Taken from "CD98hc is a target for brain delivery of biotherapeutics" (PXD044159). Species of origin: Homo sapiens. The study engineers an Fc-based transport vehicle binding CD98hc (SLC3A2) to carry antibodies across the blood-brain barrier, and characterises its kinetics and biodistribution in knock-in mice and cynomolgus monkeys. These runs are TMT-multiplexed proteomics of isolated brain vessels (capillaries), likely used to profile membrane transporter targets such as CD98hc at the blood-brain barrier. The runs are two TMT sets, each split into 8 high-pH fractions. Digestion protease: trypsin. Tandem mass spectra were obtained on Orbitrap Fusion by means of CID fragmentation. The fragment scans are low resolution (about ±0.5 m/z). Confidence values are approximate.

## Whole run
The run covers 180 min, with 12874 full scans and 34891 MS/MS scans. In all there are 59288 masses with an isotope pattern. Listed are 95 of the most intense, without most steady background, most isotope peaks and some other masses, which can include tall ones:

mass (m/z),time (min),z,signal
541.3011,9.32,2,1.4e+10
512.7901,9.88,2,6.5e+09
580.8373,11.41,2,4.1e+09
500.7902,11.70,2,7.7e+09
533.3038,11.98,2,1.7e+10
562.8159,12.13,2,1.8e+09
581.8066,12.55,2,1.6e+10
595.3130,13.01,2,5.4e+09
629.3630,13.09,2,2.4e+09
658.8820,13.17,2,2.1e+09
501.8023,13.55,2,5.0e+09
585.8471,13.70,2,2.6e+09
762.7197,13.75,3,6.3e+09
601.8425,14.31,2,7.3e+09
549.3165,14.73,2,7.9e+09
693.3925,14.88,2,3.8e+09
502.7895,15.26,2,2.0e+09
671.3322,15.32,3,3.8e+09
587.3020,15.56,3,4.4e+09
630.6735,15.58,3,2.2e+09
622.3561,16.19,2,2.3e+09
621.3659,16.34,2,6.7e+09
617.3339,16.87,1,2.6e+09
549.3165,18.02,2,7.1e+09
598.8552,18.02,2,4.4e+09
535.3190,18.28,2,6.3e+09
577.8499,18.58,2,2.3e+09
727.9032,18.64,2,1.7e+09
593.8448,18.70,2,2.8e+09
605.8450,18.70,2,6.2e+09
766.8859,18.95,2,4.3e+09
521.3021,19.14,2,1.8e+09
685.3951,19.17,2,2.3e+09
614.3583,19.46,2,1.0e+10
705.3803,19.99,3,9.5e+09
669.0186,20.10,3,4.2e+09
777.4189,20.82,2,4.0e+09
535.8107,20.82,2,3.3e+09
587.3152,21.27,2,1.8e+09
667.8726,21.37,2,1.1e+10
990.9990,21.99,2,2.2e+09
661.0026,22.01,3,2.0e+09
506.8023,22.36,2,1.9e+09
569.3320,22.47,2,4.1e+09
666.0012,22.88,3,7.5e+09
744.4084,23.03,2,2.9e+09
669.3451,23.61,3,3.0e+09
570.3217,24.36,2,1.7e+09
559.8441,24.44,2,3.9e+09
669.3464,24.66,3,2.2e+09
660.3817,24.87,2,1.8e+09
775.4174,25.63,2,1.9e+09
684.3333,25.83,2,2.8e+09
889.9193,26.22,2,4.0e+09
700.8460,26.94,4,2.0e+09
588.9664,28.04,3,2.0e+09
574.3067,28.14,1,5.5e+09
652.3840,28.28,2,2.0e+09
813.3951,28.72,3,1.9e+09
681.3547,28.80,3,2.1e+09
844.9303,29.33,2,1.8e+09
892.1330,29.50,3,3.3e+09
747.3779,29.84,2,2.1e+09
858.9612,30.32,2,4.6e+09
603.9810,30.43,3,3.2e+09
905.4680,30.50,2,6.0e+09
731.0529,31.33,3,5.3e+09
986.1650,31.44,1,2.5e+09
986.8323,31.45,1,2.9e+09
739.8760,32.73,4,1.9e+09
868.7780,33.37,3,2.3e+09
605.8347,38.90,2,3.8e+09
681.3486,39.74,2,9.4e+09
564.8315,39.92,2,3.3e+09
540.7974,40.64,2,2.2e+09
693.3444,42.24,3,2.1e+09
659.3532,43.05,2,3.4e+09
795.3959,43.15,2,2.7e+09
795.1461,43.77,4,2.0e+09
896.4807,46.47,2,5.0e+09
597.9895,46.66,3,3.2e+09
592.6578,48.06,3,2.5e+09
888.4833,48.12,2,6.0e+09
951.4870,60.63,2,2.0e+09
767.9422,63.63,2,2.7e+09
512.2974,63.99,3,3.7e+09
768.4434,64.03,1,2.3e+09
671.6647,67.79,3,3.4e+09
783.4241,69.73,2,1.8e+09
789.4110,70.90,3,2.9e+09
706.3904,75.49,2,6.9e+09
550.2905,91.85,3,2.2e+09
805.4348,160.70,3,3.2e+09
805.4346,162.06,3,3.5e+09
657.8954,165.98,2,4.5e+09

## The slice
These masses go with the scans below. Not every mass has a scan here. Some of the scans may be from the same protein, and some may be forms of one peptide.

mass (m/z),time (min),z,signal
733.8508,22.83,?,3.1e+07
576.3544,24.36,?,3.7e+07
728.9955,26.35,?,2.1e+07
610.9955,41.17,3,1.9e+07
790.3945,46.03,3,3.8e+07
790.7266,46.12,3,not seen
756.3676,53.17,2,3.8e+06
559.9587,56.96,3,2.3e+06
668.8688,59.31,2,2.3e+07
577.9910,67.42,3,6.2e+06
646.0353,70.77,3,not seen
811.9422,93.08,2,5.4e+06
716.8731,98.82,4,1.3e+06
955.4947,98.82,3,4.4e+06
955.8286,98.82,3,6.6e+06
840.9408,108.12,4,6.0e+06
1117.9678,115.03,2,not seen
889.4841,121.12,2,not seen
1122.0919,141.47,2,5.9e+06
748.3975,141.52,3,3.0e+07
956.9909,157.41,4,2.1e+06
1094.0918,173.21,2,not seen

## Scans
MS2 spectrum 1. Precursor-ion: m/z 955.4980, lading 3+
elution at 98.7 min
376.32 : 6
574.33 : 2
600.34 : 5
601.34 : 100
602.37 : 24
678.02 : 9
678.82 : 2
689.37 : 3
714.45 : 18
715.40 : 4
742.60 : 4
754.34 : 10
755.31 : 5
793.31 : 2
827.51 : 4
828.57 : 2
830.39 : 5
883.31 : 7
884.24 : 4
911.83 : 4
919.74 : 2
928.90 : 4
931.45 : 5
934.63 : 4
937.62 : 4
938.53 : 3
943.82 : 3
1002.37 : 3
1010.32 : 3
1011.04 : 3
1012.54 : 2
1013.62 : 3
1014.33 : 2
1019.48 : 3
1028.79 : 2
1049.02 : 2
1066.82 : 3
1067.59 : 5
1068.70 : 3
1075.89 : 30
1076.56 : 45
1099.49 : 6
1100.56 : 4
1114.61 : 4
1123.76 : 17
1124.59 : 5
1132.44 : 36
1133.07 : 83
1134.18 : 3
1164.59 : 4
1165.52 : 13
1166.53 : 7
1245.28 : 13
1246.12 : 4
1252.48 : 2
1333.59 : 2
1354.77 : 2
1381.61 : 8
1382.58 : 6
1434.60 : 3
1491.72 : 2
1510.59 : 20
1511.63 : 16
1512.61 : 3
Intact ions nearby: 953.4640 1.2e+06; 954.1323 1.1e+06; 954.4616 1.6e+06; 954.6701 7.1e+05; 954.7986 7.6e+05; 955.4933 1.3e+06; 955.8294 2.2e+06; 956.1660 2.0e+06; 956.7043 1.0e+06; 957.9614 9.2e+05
Peak assignments: y1 = 376.32 | y4 = 601.34 | y4 isotope = 602.37 | y11++ = 678.02 | y5 = 714.45 | y5 isotope = 715.40 | y12++ = 742.60 | y6 = 827.51 | y6 isotope = 828.57 | b5 = 830.39 | b6 = 931.45 | y7-H2O = 937.62 | b16++ = 1019.48 | b17++ = 1075.89 | b18-H2O++ or y19-H2O++ = 1123.76 | b18++ or y19++ = 1132.44 | b8 = 1165.52 | b8 isotope = 1166.53 | b21++ = 1245.28 | b9 = 1252.48 | y11 = 1354.77 | b10 = 1381.61 | b10 isotope = 1382.58 | b11 = 1510.59 | b11 isotope = 1511.63
Candidates, best first:
- (tmt)-DQQTQTSFSEEPQSSQLLPGAK(tmt) [90%]
From: Junctional cadherin 5-associated protein (JCAD, Q9P266)

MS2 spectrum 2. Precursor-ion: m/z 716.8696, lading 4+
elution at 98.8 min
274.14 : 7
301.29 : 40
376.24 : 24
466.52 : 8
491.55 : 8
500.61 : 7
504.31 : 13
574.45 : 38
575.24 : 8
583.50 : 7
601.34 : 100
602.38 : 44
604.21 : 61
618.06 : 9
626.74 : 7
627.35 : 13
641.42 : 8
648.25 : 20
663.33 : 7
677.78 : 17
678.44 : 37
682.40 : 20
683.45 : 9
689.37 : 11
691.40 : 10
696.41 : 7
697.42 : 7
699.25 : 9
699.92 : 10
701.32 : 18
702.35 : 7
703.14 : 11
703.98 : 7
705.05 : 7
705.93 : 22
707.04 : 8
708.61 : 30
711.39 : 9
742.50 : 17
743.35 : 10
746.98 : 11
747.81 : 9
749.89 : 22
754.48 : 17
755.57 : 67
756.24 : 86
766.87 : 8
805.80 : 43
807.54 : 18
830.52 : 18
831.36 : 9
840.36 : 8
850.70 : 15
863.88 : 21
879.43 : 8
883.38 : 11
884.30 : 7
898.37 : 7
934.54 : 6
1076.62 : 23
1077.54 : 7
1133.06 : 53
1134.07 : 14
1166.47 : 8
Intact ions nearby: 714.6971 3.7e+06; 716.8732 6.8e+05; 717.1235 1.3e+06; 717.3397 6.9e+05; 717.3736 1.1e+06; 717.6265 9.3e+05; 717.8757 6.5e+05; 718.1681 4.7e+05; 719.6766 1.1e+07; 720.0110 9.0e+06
Same neutral mass as scan 1, at another charge and at about the same time. The peaks in common include scan 1's b5, y1, y11++ and y12++.
Peak assignments: y4++ or b3++ = 301.29 | y1 = 376.24 | y3 = 504.31 | y4 or b3 = 601.34 | y11++ = 677.78 | y5-H2O = 696.41 | y12++ = 742.50 | b11-H2O++ = 746.98 | b11++ = 756.24 | b5 = 830.52 | b5 isotope = 831.36 | y14++ = 850.70
Candidates, best first:
- (tmt)-DQQTQTSFSEEPQSSQLLPGAK(tmt) [90%]
From: Junctional cadherin 5-associated protein (JCAD, Q9P266)

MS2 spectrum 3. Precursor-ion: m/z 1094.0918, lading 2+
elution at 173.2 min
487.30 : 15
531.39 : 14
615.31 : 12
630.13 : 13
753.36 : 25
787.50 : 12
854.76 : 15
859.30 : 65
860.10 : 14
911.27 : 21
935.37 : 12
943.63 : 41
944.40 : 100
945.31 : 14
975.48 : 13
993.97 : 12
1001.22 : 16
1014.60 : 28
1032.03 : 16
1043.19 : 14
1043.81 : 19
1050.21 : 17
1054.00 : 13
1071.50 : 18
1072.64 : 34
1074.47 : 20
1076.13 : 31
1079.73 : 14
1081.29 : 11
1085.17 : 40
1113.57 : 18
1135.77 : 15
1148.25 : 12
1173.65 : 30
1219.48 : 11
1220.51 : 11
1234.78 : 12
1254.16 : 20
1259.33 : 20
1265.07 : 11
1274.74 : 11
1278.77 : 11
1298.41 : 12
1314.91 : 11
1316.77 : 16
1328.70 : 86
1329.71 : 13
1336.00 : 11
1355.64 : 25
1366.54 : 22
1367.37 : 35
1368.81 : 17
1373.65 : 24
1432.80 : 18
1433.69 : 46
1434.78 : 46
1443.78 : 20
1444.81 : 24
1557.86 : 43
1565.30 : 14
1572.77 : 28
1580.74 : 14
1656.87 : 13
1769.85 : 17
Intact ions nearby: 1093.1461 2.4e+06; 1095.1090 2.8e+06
Peak assignments: b3 = 487.30 | y4 = 531.39 | b4 = 615.31 | b6 = 859.30 | y9 = 1014.60 | b8 = 1074.47 | parent-H2O++ = 1085.17 | y10 = 1113.57 | b9 = 1173.65 | b10 = 1274.74 | y12 = 1328.70 | y12 isotope = 1329.71 | b11-H2O = 1355.64 | b11 = 1373.65 | y13 = 1443.78 | b12 = 1444.81 | b13 = 1557.86 | y14 = 1572.77 | b14 = 1656.87 | b15 = 1769.85
Candidates, best first:
- (tmt)-GSLQEDSQVTVAIVLENR [99%]
From: AP-3 complex subunit delta-1 (AP3D1, O14617)

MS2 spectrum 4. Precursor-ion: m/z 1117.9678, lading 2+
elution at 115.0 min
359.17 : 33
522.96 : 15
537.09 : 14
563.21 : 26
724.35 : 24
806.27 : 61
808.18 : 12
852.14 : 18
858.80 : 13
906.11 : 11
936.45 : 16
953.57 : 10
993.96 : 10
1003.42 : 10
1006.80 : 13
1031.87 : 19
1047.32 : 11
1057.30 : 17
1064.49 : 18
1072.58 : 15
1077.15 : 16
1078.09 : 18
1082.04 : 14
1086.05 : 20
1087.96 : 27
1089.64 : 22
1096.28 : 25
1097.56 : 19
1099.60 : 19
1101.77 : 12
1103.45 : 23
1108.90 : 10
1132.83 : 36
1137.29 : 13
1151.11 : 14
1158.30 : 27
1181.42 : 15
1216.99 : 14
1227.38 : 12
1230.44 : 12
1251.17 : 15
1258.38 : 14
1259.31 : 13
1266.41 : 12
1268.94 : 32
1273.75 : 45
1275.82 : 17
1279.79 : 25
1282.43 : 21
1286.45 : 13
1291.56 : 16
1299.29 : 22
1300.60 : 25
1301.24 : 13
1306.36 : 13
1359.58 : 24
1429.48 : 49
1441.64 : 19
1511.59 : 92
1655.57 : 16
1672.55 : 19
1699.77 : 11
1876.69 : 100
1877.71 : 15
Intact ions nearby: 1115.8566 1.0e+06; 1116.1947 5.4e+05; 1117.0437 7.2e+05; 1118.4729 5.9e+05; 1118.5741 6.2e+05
Peak assignments: y3 = 359.17 | b3 = 563.21 | y6 = 724.35 | b5 = 806.27 | y8 or b6-NH3 = 936.45 | y9 = 1096.28 | parent-H2O++ = 1108.90 | y10 = 1282.43 | y11 = 1429.48 | b10 = 1511.59 | y13-NH3 = 1655.57 | y13 = 1672.55 | b13 = 1876.69 | b13 isotope = 1877.71
Candidates, best first:
- (tmt)-SMDQDFWC(cam)PDSYDPSR [90%]
From: Junctional cadherin 5-associated protein (JCAD, Q9P266)

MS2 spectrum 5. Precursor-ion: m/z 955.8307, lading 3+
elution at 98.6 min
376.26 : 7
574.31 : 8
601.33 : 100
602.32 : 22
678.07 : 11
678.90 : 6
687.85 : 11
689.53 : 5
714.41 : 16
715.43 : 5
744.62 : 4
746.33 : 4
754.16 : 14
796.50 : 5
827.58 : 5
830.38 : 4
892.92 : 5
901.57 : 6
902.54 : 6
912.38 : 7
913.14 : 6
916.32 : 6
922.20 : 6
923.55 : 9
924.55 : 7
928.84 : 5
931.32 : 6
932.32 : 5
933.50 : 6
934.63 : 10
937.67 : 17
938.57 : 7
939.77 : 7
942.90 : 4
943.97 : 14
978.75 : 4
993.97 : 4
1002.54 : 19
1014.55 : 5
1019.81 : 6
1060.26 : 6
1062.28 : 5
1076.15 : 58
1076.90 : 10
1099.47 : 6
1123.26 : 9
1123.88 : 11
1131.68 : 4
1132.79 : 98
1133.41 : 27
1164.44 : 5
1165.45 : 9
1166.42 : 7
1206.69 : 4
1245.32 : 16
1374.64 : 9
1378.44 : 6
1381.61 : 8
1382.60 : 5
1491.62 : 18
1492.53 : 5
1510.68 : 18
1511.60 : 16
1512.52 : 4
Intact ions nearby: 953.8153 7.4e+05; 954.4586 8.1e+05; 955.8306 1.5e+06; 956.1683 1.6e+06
Peak assignments: y1 = 376.26 | y4 = 601.33 | y4 isotope = 602.32 | y11++ = 678.07 | y5 = 714.41 | y5 isotope = 715.43 | y6 = 827.58 | b5 = 830.38 | b6 = 931.32 | b17++ = 1076.15 | y19++ or b18++ = 1132.79 | b8 = 1165.45 | b8 isotope = 1166.42 | b21++ = 1245.32 | b10 = 1381.61 | b10 isotope = 1382.60 | b11 = 1510.68 | b11 isotope = 1511.60
Candidates, best first:
- (tmt)-DQQTQTSFSEEPQSSQLLPGAK(tmt) picked at isotope +1 [85%]
From: Junctional cadherin 5-associated protein (JCAD, Q9P266)

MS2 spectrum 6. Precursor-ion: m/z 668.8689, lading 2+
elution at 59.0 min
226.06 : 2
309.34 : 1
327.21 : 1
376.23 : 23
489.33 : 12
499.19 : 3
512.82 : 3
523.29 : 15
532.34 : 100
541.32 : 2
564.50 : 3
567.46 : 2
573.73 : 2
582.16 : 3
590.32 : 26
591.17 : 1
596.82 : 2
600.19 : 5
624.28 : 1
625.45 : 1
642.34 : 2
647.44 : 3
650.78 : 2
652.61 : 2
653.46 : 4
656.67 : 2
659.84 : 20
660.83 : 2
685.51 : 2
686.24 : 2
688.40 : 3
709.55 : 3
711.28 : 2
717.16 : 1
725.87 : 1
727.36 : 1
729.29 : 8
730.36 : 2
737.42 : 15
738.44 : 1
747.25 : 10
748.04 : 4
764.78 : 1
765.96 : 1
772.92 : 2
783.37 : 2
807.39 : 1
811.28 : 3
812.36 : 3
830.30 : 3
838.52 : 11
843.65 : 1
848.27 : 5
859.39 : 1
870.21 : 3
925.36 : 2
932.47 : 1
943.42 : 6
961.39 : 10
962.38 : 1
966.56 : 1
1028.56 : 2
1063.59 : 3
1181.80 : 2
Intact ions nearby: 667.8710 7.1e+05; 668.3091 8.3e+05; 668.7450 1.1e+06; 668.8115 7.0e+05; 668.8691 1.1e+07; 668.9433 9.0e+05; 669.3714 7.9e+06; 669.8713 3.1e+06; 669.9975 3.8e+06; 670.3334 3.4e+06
Peak assignments: y1 = 376.23 | y2 = 489.33 | b5 = 499.19 | y7-H2O++ = 523.29 | y7++ = 532.34 | b6-H2O = 582.16 | y3 = 590.32 | y3 isotope = 591.17 | y8++ = 596.82 | b6 = 600.19 | parent-H2O++ = 659.84 | b7-H2O = 729.29 | b7-H2O isotope = 730.36 | y4 = 737.42 | y4 isotope = 738.44 | b7 = 747.25 | b8-H2O = 830.30 | y5 = 838.52 | b8 = 848.27 | b9-H2O = 943.42 | b9 = 961.39 | b9 isotope = 962.38 | y7 = 1063.59
Candidates, best first:
- SGEPQTFTLK(tmt) [99%]
From: Integrin beta-1 (ITGB1, P05556)

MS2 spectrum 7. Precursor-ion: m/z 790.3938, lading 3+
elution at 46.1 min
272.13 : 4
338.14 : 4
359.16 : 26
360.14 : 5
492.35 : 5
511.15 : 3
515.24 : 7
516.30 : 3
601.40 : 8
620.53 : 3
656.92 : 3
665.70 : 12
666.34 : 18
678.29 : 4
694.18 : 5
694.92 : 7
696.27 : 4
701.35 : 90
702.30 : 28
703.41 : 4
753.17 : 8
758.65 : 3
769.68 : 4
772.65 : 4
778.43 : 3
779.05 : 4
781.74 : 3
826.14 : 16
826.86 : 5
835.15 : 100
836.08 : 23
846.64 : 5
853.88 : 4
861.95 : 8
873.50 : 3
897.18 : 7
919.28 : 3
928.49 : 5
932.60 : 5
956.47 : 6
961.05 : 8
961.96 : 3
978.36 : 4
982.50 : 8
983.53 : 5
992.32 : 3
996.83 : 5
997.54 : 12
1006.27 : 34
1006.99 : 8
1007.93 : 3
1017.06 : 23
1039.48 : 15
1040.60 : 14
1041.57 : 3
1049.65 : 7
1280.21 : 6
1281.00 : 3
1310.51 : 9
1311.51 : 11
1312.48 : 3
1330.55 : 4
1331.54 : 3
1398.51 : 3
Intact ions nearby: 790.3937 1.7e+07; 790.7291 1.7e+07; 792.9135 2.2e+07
Peak assignments: y2 = 272.13 | y3 = 359.16 | y3 isotope = 360.14 | y5 = 515.24 | y13++ = 665.70 | y6 = 678.29 | b6 = 701.35 | b6 isotope = 702.30 | y17-H2O++ = 826.14 | y17++ = 835.15 | b19++ = 956.47 | y9 = 978.36 | b9 = 982.50 | b9 isotope = 983.53 | b20++ or y21++ = 1006.27 | b10 = 1039.48 | b21++ = 1049.65 | y13 = 1330.55 | y13 isotope = 1331.54
Candidates, best first:
- (tmt)-AGASGQPPSGPPGTGNEYGVSPR [90%]
From: Junctional cadherin 5-associated protein (JCAD, Q9P266)

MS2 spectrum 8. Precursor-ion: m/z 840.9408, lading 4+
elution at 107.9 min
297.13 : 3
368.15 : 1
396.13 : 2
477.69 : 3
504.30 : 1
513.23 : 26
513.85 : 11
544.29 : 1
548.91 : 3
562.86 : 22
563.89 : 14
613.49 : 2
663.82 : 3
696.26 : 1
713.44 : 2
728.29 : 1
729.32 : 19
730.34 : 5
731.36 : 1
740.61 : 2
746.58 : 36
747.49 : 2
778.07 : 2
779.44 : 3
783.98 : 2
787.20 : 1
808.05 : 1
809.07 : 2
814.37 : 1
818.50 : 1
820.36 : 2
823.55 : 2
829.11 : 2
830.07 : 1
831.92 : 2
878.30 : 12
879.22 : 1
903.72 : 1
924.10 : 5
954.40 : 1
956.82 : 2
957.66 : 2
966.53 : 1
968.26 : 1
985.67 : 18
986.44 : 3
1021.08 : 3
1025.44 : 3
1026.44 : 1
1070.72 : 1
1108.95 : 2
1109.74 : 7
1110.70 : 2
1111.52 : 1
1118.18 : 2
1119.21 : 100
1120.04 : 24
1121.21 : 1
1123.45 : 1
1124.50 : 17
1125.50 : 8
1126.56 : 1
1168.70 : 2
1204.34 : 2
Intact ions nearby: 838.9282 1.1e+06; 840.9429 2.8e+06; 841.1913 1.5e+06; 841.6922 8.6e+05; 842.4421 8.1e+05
Peak assignments: b8++ = 513.23 | b9++ = 562.86 | y10++ = 663.82 | b5 = 729.32 | b5 isotope = 730.34 | y19+++ = 746.58 | y20+++ = 779.44 | y23+++ = 878.30 | y15++ = 956.82 | y16++ = 985.67 | y17++ = 1021.08 | b8 = 1025.44 | b8 isotope = 1026.44 | b20-H2O++ = 1108.95 | y19++ = 1119.21 | b9 = 1124.50 | b9 isotope = 1125.50
Candidates, best first:
- (tmt)-DAQGQPQAVPVAGDENEVTVPGLDPDRK(tmt) [99%]
From: Tenascin-X (TNXB, P22105)

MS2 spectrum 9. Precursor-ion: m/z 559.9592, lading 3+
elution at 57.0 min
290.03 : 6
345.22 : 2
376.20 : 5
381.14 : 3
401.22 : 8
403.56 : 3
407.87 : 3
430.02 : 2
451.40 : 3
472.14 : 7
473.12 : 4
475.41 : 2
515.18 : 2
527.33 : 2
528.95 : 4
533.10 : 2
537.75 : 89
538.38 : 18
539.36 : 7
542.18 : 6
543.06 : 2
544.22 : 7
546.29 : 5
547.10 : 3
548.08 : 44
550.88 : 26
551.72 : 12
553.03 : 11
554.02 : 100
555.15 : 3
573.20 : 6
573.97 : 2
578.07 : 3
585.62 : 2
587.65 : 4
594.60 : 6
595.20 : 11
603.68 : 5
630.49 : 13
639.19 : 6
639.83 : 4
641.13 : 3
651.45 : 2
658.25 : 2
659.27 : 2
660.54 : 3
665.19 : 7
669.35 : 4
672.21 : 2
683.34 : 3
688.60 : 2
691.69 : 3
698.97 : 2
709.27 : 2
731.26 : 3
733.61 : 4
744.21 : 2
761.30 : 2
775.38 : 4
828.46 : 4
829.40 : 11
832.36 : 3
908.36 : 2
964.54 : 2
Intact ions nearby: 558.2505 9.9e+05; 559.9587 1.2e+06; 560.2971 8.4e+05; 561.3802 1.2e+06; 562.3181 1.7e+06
Peak assignments: y3 = 401.22 | y4 = 472.14 | b9++ = 553.03 | parent-H2O+++ = 554.02 | y5 = 573.20 | b10-H2O++ or b10-NH3++ = 595.20 | b11-H2O++ = 630.49 | y7 = 731.26 | b5 = 761.30 | y8-NH3 = 829.40 | b6 = 832.36
Candidates, best first:
- (tmt)-YGPLTADGTTAPER [99%]
From: Tenascin-X (TNXB, P22105)

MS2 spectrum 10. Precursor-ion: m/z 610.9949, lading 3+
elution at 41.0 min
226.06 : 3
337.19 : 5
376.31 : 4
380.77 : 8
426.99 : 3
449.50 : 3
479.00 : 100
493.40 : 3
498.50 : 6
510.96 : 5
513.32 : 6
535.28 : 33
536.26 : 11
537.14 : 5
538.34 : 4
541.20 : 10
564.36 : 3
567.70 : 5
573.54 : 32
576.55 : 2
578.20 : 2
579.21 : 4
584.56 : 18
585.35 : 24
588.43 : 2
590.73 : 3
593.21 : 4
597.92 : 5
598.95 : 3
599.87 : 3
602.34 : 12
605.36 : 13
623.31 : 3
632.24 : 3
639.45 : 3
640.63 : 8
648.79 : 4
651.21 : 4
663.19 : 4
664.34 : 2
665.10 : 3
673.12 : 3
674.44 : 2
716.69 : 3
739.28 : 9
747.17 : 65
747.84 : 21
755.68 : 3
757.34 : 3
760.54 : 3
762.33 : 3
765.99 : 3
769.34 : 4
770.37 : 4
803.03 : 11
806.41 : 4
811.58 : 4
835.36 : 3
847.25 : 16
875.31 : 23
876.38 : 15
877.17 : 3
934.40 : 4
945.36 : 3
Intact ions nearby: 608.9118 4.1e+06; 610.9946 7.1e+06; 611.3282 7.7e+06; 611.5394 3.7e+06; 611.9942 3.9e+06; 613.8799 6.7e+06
Peak assignments: y1 = 376.31 | y6++ = 479.00 | b5 = 535.28 | y12+++ = 541.20 | y13+++ = 573.54 | y8++ = 584.56 | parent-H2O+++ = 605.36 | y11++ = 747.17 | b8 = 875.31 | b8 isotope = 876.38
Candidates, best first:
- LPQPVQPDPVSHC(cam)K(tmt) [99%]
From: Integrin beta-1 (ITGB1, P05556)

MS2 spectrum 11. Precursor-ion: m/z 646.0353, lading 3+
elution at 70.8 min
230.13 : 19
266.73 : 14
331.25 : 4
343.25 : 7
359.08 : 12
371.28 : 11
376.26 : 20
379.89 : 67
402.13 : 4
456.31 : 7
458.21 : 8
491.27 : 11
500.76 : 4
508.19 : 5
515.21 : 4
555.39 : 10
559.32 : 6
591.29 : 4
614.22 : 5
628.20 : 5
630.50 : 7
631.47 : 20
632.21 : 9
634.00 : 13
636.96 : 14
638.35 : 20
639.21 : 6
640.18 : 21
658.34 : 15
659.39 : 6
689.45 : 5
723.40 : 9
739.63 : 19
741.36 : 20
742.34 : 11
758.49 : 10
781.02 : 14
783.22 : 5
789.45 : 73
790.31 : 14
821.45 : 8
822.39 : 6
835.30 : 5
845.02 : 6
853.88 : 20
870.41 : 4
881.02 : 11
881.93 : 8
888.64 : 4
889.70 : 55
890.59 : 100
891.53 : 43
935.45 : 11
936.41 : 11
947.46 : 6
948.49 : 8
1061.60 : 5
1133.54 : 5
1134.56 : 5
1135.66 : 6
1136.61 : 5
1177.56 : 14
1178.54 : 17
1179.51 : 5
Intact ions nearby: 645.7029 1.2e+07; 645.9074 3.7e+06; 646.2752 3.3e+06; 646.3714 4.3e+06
Peak assignments: y2++ = 266.73 | b1 = 359.08 | y1 = 376.26 | y4++ = 379.89 | b2 = 458.21 | y6++ = 500.76 | y2-NH3 = 515.21 | b3 = 559.32 | b9++ = 638.35 | b4 = 658.34 | b4 isotope = 659.39 | y9++ = 689.45 | y4-NH3 = 741.36 | y4-NH3 isotope = 742.34 | y4 = 758.49 | b11++ = 781.02 | y11++ = 789.45 | b5 = 821.45 | y5-NH3 = 870.41 | b8 = 1178.54 | b8 isotope = 1179.51
Candidates, best first:
- (tmt)-EVTVYN(deam)LEPERK(tmt) [75%]
- (tmt)-EVTVYNLEPERK(tmt) picked at isotope +1 [5%]
The 1 Da shift has two readings: isotope or deamidation.
From: Tenascin-X (TNXB, P22105), if the peptide is right

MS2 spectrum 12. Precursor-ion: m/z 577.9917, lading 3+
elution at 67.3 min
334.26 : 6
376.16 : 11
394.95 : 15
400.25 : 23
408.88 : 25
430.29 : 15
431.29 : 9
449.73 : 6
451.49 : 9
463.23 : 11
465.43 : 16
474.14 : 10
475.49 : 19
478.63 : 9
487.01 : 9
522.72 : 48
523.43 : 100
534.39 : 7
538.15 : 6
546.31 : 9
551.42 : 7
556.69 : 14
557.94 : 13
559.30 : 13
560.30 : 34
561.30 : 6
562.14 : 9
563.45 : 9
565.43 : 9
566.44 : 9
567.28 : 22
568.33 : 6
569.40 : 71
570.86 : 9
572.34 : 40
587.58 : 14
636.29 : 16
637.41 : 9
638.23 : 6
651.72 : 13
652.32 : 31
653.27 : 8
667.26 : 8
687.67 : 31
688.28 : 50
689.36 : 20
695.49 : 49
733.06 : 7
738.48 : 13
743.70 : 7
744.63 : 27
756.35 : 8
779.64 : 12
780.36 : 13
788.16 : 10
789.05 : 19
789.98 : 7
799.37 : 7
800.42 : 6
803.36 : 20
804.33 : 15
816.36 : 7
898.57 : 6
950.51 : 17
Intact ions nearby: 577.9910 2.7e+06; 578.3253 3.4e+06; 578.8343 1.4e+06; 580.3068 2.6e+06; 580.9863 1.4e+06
Peak assignments: b5++ = 408.88 | y4 = 430.29 | y8-H2O++ = 449.73 | b6++ or b2-H2O = 465.43 | b7++ = 522.72 | y5 = 559.30 | parent-H2O+++ = 572.34 | b8++ = 587.58 | b9++ = 652.32 | b10++ = 687.67 | y6 = 688.28 | y6 isotope = 689.36 | b12++ = 779.64 | b5-NH3 = 799.37 | y7 = 803.36 | b5 = 816.36
Candidates, best first:
- (tmt)-RPAVYIDEEALAR [99%]
From: Laforin (EPM2A, O95278)

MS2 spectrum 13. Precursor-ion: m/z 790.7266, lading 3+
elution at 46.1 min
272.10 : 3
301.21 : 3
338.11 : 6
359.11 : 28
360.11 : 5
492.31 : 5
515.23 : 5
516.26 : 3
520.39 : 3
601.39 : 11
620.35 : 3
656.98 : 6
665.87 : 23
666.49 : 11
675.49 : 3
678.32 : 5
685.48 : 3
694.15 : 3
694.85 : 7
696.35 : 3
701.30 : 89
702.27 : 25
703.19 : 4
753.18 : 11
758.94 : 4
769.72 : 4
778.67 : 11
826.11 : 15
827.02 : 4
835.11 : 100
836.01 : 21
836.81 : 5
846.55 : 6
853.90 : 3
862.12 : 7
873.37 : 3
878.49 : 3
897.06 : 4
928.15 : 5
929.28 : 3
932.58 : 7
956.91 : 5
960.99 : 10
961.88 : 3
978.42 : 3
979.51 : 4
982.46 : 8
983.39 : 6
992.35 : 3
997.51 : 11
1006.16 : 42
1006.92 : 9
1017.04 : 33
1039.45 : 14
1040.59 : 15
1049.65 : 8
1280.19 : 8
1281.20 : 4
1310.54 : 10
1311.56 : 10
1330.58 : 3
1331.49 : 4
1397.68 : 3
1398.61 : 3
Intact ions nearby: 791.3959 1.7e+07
Peak assignments: y2 = 272.10 | b1 = 301.21 | y3 = 359.11 | y3 isotope = 360.11 | y5 = 515.23 | y13++ = 665.87 | y6 = 678.32 | b14++ = 696.35 | b6 = 701.30 | b6 isotope = 702.27 | y17-H2O++ = 826.11 | y17++ = 835.11 | b17++ = 846.55 | y9 = 978.42 | b9 = 982.46 | b9 isotope = 983.39 | b20++ = 1006.16 | b10 = 1039.45 | b21-H2O++ = 1040.59 | b21++ = 1049.65 | y13 = 1330.58
Candidates, best first:
- (tmt)-AGASGQPPSGPPGTGNEYGVSPR picked at isotope +1 [80%]
- (tmt)-AGASGQPPSGPPGTGN(deam)EYGVSPR [5%]
The 1 Da shift has two readings: isotope or deamidation.
From: Junctional cadherin 5-associated protein (JCAD, Q9P266)

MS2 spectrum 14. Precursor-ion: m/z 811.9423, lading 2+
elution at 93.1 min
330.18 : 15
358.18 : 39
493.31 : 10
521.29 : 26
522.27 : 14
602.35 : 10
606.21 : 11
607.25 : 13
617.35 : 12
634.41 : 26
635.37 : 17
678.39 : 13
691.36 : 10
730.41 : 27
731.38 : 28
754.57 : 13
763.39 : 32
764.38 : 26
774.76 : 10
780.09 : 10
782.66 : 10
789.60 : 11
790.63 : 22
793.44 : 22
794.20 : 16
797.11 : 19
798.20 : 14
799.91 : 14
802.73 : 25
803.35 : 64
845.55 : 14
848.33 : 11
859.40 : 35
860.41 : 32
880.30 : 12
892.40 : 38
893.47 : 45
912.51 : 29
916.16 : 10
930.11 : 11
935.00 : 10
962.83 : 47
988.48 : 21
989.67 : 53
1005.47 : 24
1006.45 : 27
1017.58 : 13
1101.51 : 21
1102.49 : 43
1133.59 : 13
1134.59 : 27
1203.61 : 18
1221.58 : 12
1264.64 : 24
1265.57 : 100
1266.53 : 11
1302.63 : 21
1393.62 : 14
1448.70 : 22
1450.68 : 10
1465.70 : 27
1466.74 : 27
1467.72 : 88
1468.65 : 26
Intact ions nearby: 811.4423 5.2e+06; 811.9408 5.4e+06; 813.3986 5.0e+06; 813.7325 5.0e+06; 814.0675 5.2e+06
Peak assignments: a1 = 330.18 | b1 = 358.18 | a2 = 493.31 | b2 = 521.29 | y5 or b3-NH3 = 617.35 | b3 = 634.41 | y6 = 730.41 | b4 = 763.39 | parent-NH3++ = 803.35 | y7 = 859.40 | b5 = 892.40 | y8 = 988.48 | b6 = 1005.47 | y9 = 1101.51 | b7 = 1133.59 | b8-NH3 = 1203.61 | y10 = 1264.64 | b9-NH3 = 1302.63
Candidates, best first:
- (tmt)-QYLEELQSVQR picked at isotope +1 [90%]
- (tmt)-EM(ox)EEQIEIK(tmt) [5%]
Another sequence also explains some of the peaks.
From: Myosin phosphatase Rho-interacting protein (MPRIP, Q6WCQ1)

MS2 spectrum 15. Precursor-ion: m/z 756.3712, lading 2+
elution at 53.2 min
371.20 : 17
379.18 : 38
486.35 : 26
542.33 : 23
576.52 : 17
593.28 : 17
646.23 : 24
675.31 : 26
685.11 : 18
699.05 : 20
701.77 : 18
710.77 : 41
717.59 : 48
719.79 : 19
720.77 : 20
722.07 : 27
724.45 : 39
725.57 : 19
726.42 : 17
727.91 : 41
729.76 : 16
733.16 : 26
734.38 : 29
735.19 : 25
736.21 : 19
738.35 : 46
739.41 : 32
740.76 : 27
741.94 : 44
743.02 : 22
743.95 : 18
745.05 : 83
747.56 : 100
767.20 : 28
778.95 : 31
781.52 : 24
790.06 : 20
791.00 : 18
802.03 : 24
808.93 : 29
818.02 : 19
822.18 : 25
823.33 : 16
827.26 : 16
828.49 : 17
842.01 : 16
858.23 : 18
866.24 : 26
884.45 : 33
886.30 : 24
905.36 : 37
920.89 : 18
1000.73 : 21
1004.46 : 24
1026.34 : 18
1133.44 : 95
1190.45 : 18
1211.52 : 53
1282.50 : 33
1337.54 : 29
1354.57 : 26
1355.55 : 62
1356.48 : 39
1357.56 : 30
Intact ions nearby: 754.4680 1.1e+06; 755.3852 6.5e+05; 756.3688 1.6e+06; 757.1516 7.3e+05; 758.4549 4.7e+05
Peak assignments: y3 = 379.18 | b3 = 486.35 | b4 = 646.23 | parent-H2O++ = 747.56 | y6 = 767.20 | y7 = 866.24 | b6 = 905.36 | b7 = 1004.46 | y8 = 1026.34 | b8 = 1133.44 | b9 = 1190.45 | y10 = 1211.52 | b10 = 1337.54
Candidates, best first:
- (tmt)-AGQC(cam)VC(cam)VEGFR [99%]
From: Tenascin-X (TNXB, P22105)

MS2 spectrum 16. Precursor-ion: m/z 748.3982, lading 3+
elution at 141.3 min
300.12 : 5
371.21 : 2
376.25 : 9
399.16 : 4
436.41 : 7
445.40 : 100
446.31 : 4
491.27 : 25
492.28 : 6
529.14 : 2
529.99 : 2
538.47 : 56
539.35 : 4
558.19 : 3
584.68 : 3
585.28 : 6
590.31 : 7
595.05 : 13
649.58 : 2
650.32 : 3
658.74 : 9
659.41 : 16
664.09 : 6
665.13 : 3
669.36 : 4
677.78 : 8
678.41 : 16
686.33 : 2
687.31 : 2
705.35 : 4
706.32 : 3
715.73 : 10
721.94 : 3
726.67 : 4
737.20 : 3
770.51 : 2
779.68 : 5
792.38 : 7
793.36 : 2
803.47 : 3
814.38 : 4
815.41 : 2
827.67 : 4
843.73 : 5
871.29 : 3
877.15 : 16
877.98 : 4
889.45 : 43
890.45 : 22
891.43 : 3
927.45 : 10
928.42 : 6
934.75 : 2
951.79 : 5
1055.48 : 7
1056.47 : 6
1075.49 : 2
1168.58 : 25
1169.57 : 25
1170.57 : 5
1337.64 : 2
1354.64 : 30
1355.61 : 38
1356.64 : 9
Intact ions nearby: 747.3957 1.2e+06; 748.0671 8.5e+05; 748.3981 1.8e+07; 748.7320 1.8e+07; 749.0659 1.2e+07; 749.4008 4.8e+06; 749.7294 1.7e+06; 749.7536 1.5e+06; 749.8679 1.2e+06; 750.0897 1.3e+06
Peak assignments: y1 = 376.25 | y6++ = 445.40 | y2 = 491.27 | y2 isotope = 492.28 | y7++ = 538.47 | b5 = 558.19 | y3 = 590.31 | y8++ = 595.05 | y9++ = 658.74 | b11++ = 677.78 | b6 = 686.33 | y4 = 705.35 | y10++ = 715.73 | y5 = 792.38 | y5 isotope = 793.36 | b7 = 814.38 | b7 isotope = 815.41 | b15++ = 877.15 | y6 = 889.45 | y6 isotope = 890.45 | b8 = 927.45 | b8 isotope = 928.42 | b9 = 1055.48 | y7 = 1075.49 | b10 = 1168.58 | b11-NH3 = 1337.64 | b11 = 1354.64
Candidates, best first:
- VELSEQQLQLWPSDVDK(tmt) [99%]
From: 2',3'-cyclic-nucleotide 3'-phosphodiesterase (CNP, P09543)

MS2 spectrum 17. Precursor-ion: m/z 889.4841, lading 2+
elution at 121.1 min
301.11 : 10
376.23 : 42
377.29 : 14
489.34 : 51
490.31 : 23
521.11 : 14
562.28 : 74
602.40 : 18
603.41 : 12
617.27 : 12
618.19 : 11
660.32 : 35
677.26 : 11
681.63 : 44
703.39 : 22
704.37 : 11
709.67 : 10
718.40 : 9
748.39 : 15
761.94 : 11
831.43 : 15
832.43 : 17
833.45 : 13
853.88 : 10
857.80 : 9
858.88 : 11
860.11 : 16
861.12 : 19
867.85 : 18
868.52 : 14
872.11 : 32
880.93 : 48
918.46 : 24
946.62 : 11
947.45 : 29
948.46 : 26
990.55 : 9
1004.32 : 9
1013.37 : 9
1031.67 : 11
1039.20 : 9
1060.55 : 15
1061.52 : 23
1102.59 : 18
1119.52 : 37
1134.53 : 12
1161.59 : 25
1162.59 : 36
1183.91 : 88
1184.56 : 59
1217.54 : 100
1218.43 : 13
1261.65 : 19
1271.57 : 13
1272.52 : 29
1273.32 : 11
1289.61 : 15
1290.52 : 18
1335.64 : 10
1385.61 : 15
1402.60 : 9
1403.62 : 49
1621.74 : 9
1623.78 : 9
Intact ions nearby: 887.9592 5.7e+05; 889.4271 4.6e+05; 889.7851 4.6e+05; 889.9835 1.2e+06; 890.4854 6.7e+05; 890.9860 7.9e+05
Peak assignments: y1 = 376.23 | y1 isotope = 377.29 | y2 = 489.34 | y2 isotope = 490.31 | y3 = 602.40 | b6 = 617.27 | y4 = 703.39 | y4 isotope = 704.37 | b7 = 718.40 | y6 = 831.43 | b8 = 832.43 | y7 = 946.62 | b9 = 947.45 | b10 = 1004.32 | y8 = 1060.55 | y9 = 1161.59 | b13-H2O = 1271.57 | b13-NH3 = 1272.52 | b13-NH3 isotope = 1273.32 | b13 = 1289.61 | b14-NH3 = 1385.61 | b14 = 1402.60
Candidates, best first:
- DASLMVTNDGATILK(tmt) [99%]
From: T-complex protein 1 subunit beta (CCT2, P78371)

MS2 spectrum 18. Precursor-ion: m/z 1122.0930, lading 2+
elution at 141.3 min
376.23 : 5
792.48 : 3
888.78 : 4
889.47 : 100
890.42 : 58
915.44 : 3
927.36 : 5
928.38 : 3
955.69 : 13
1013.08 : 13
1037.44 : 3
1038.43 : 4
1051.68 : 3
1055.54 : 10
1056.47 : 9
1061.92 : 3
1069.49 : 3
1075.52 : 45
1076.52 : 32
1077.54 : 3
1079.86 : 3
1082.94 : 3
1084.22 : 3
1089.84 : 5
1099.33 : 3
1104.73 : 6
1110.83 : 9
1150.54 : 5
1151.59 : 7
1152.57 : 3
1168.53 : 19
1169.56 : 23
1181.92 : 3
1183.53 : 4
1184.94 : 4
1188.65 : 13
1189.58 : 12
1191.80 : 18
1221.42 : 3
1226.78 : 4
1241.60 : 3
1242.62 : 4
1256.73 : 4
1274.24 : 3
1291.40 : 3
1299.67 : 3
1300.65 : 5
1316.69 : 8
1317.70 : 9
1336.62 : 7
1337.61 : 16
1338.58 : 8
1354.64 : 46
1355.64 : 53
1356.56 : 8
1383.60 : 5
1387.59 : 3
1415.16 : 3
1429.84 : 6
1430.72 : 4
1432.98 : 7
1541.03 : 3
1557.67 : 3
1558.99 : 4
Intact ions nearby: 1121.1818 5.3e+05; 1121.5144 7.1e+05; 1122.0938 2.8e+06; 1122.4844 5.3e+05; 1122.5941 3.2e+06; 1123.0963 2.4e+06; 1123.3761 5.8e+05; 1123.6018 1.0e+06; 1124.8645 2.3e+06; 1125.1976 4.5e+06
Same neutral mass as scan 16, in a different charge state and at about the same time. Recurring here: scan 16's b8, b9, b10, b11, y1, y5, y6 and y7.
Peak assignments: y1 = 376.23 | y5 = 792.48 | y6 = 889.47 | y6 isotope = 890.42 | b8 = 927.36 | b8 isotope = 928.38 | b9-H2O = 1037.44 | b9-NH3 = 1038.43 | b9 = 1055.54 | y7 = 1075.52 | y7 isotope = 1076.52 | b10-H2O = 1150.54 | b10-NH3 = 1151.59 | b10-NH3 isotope = 1152.57 | b10 = 1168.53 | y8 = 1188.65 | y8 isotope = 1189.58 | y9-NH3 = 1299.67 | y9 = 1316.69 | b11-H2O = 1336.62 | b11-NH3 = 1337.61 | b11-NH3 isotope = 1338.58 | b11 = 1354.64 | y10 = 1429.84 | y10 isotope = 1430.72
Candidates, best first:
- VELSEQQLQLWPSDVDK(tmt) [99%]
From: 2',3'-cyclic-nucleotide 3'-phosphodiesterase (CNP, P09543)

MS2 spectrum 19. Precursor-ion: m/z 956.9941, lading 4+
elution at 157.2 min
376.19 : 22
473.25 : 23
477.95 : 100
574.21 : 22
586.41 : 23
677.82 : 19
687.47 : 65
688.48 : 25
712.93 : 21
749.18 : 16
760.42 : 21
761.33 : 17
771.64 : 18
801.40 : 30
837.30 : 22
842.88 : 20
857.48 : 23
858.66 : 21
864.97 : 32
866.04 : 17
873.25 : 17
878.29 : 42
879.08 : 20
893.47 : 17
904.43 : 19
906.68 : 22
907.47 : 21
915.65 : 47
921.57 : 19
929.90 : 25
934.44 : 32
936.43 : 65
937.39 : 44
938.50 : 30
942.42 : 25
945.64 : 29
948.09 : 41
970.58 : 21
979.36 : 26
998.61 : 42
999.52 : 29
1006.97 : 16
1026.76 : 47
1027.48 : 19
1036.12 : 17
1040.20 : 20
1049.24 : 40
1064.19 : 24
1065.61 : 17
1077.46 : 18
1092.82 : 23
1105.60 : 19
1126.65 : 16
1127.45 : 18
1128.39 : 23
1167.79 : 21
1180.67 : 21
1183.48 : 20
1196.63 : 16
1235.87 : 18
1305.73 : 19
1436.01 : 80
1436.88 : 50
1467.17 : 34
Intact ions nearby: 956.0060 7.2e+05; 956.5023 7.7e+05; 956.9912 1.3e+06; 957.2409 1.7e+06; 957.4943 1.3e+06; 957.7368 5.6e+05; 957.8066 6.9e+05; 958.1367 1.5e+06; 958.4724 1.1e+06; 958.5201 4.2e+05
Peak assignments: b3 = 473.25 | y9++ = 477.95 | y5 = 574.21 | b4 = 586.41 | b5 = 687.47 | b5 isotope = 688.48 | y7 = 760.42 | y8 = 857.48 | y17++ = 878.29 | y18++ = 934.44 | b18++ = 979.36 | y20++ = 1006.97 | b19-H2O++ = 1026.76 | b20++ = 1064.19 | y22++ = 1127.45 | y11 = 1196.63 | y24++ = 1235.87 | b25-H2O++ = 1305.73 | b27++ = 1436.01
Candidates, best first:
- (tmt)-SVGLTPGQEQGASELEGSLGEASTIEIPPGESLQAR picked at isotope +1 [80%]
- (tmt)-SVGLTPGQ(deam)EQGASELEGSLGEASTIEIPPGESLQAR [10%]
The 1 Da shift has two readings: isotope or deamidation.
From: Junctional cadherin 5-associated protein (JCAD, Q9P266)

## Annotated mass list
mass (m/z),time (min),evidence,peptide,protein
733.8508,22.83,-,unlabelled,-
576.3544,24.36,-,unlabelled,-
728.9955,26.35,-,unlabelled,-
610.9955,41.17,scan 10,LPQPVQPDPVSHC(cam)K(tmt),ITGB1
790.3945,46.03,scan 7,(tmt)-AGASGQPPSGPPGTGNEYGVSPR,JCAD
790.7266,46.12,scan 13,(tmt)-AGASGQPPSGPPGTGNEYGVSPR picked at isotope +1 (uncertain),JCAD
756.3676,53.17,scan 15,(tmt)-AGQC(cam)VC(cam)VEGFR,TNXB
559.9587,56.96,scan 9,(tmt)-YGPLTADGTTAPER,TNXB
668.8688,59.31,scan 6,SGEPQTFTLK(tmt),ITGB1
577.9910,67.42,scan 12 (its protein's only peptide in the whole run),(tmt)-RPAVYIDEEALAR,EPM2A (rests on one peptide)
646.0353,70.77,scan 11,(tmt)-EVTVYN(deam)LEPERK(tmt) (uncertain),"TNXB, if the peptide is right"
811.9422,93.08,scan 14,(tmt)-QYLEELQSVQR picked at isotope +1,MPRIP
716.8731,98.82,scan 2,(tmt)-DQQTQTSFSEEPQSSQLLPGAK(tmt),JCAD
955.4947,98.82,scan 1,(tmt)-DQQTQTSFSEEPQSSQLLPGAK(tmt),JCAD
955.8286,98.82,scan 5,(tmt)-DQQTQTSFSEEPQSSQLLPGAK(tmt) picked at isotope +1,JCAD
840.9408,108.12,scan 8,(tmt)-DAQGQPQAVPVAGDENEVTVPGLDPDRK(tmt),TNXB
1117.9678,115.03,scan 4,(tmt)-SMDQDFWC(cam)PDSYDPSR,JCAD
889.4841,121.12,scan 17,DASLMVTNDGATILK(tmt),CCT2
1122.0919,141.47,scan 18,VELSEQQLQLWPSDVDK(tmt),CNP
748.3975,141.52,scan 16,VELSEQQLQLWPSDVDK(tmt),CNP
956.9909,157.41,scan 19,(tmt)-SVGLTPGQEQGASELEGSLGEASTIEIPPGESLQAR picked at isotope +1 (uncertain),JCAD
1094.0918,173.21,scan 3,(tmt)-GSLQEDSQVTVAIVLENR,AP3D1

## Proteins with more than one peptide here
- Scans 1, 2, 4, 5, 7, 13 and 19: 4 peptides of Junctional cadherin 5-associated protein (JCAD, Q9P266). These scans cover residues 380-402, 688-709, 1050-1085 and 1340-1355 of its 1359 residues.
- Scans 6 and 10: 2 peptides of Integrin beta-1 (ITGB1, P05556). These scans cover residues 125-134 and 679-692 of its 798 residues.
- Scans 8, 9 and 15: 3 peptides of Tenascin-X (TNXB, P22105). These scans cover residues 700-710, 1236-1249 and 1297-1324 of its 4244 residues. Scan 11 may belong here too.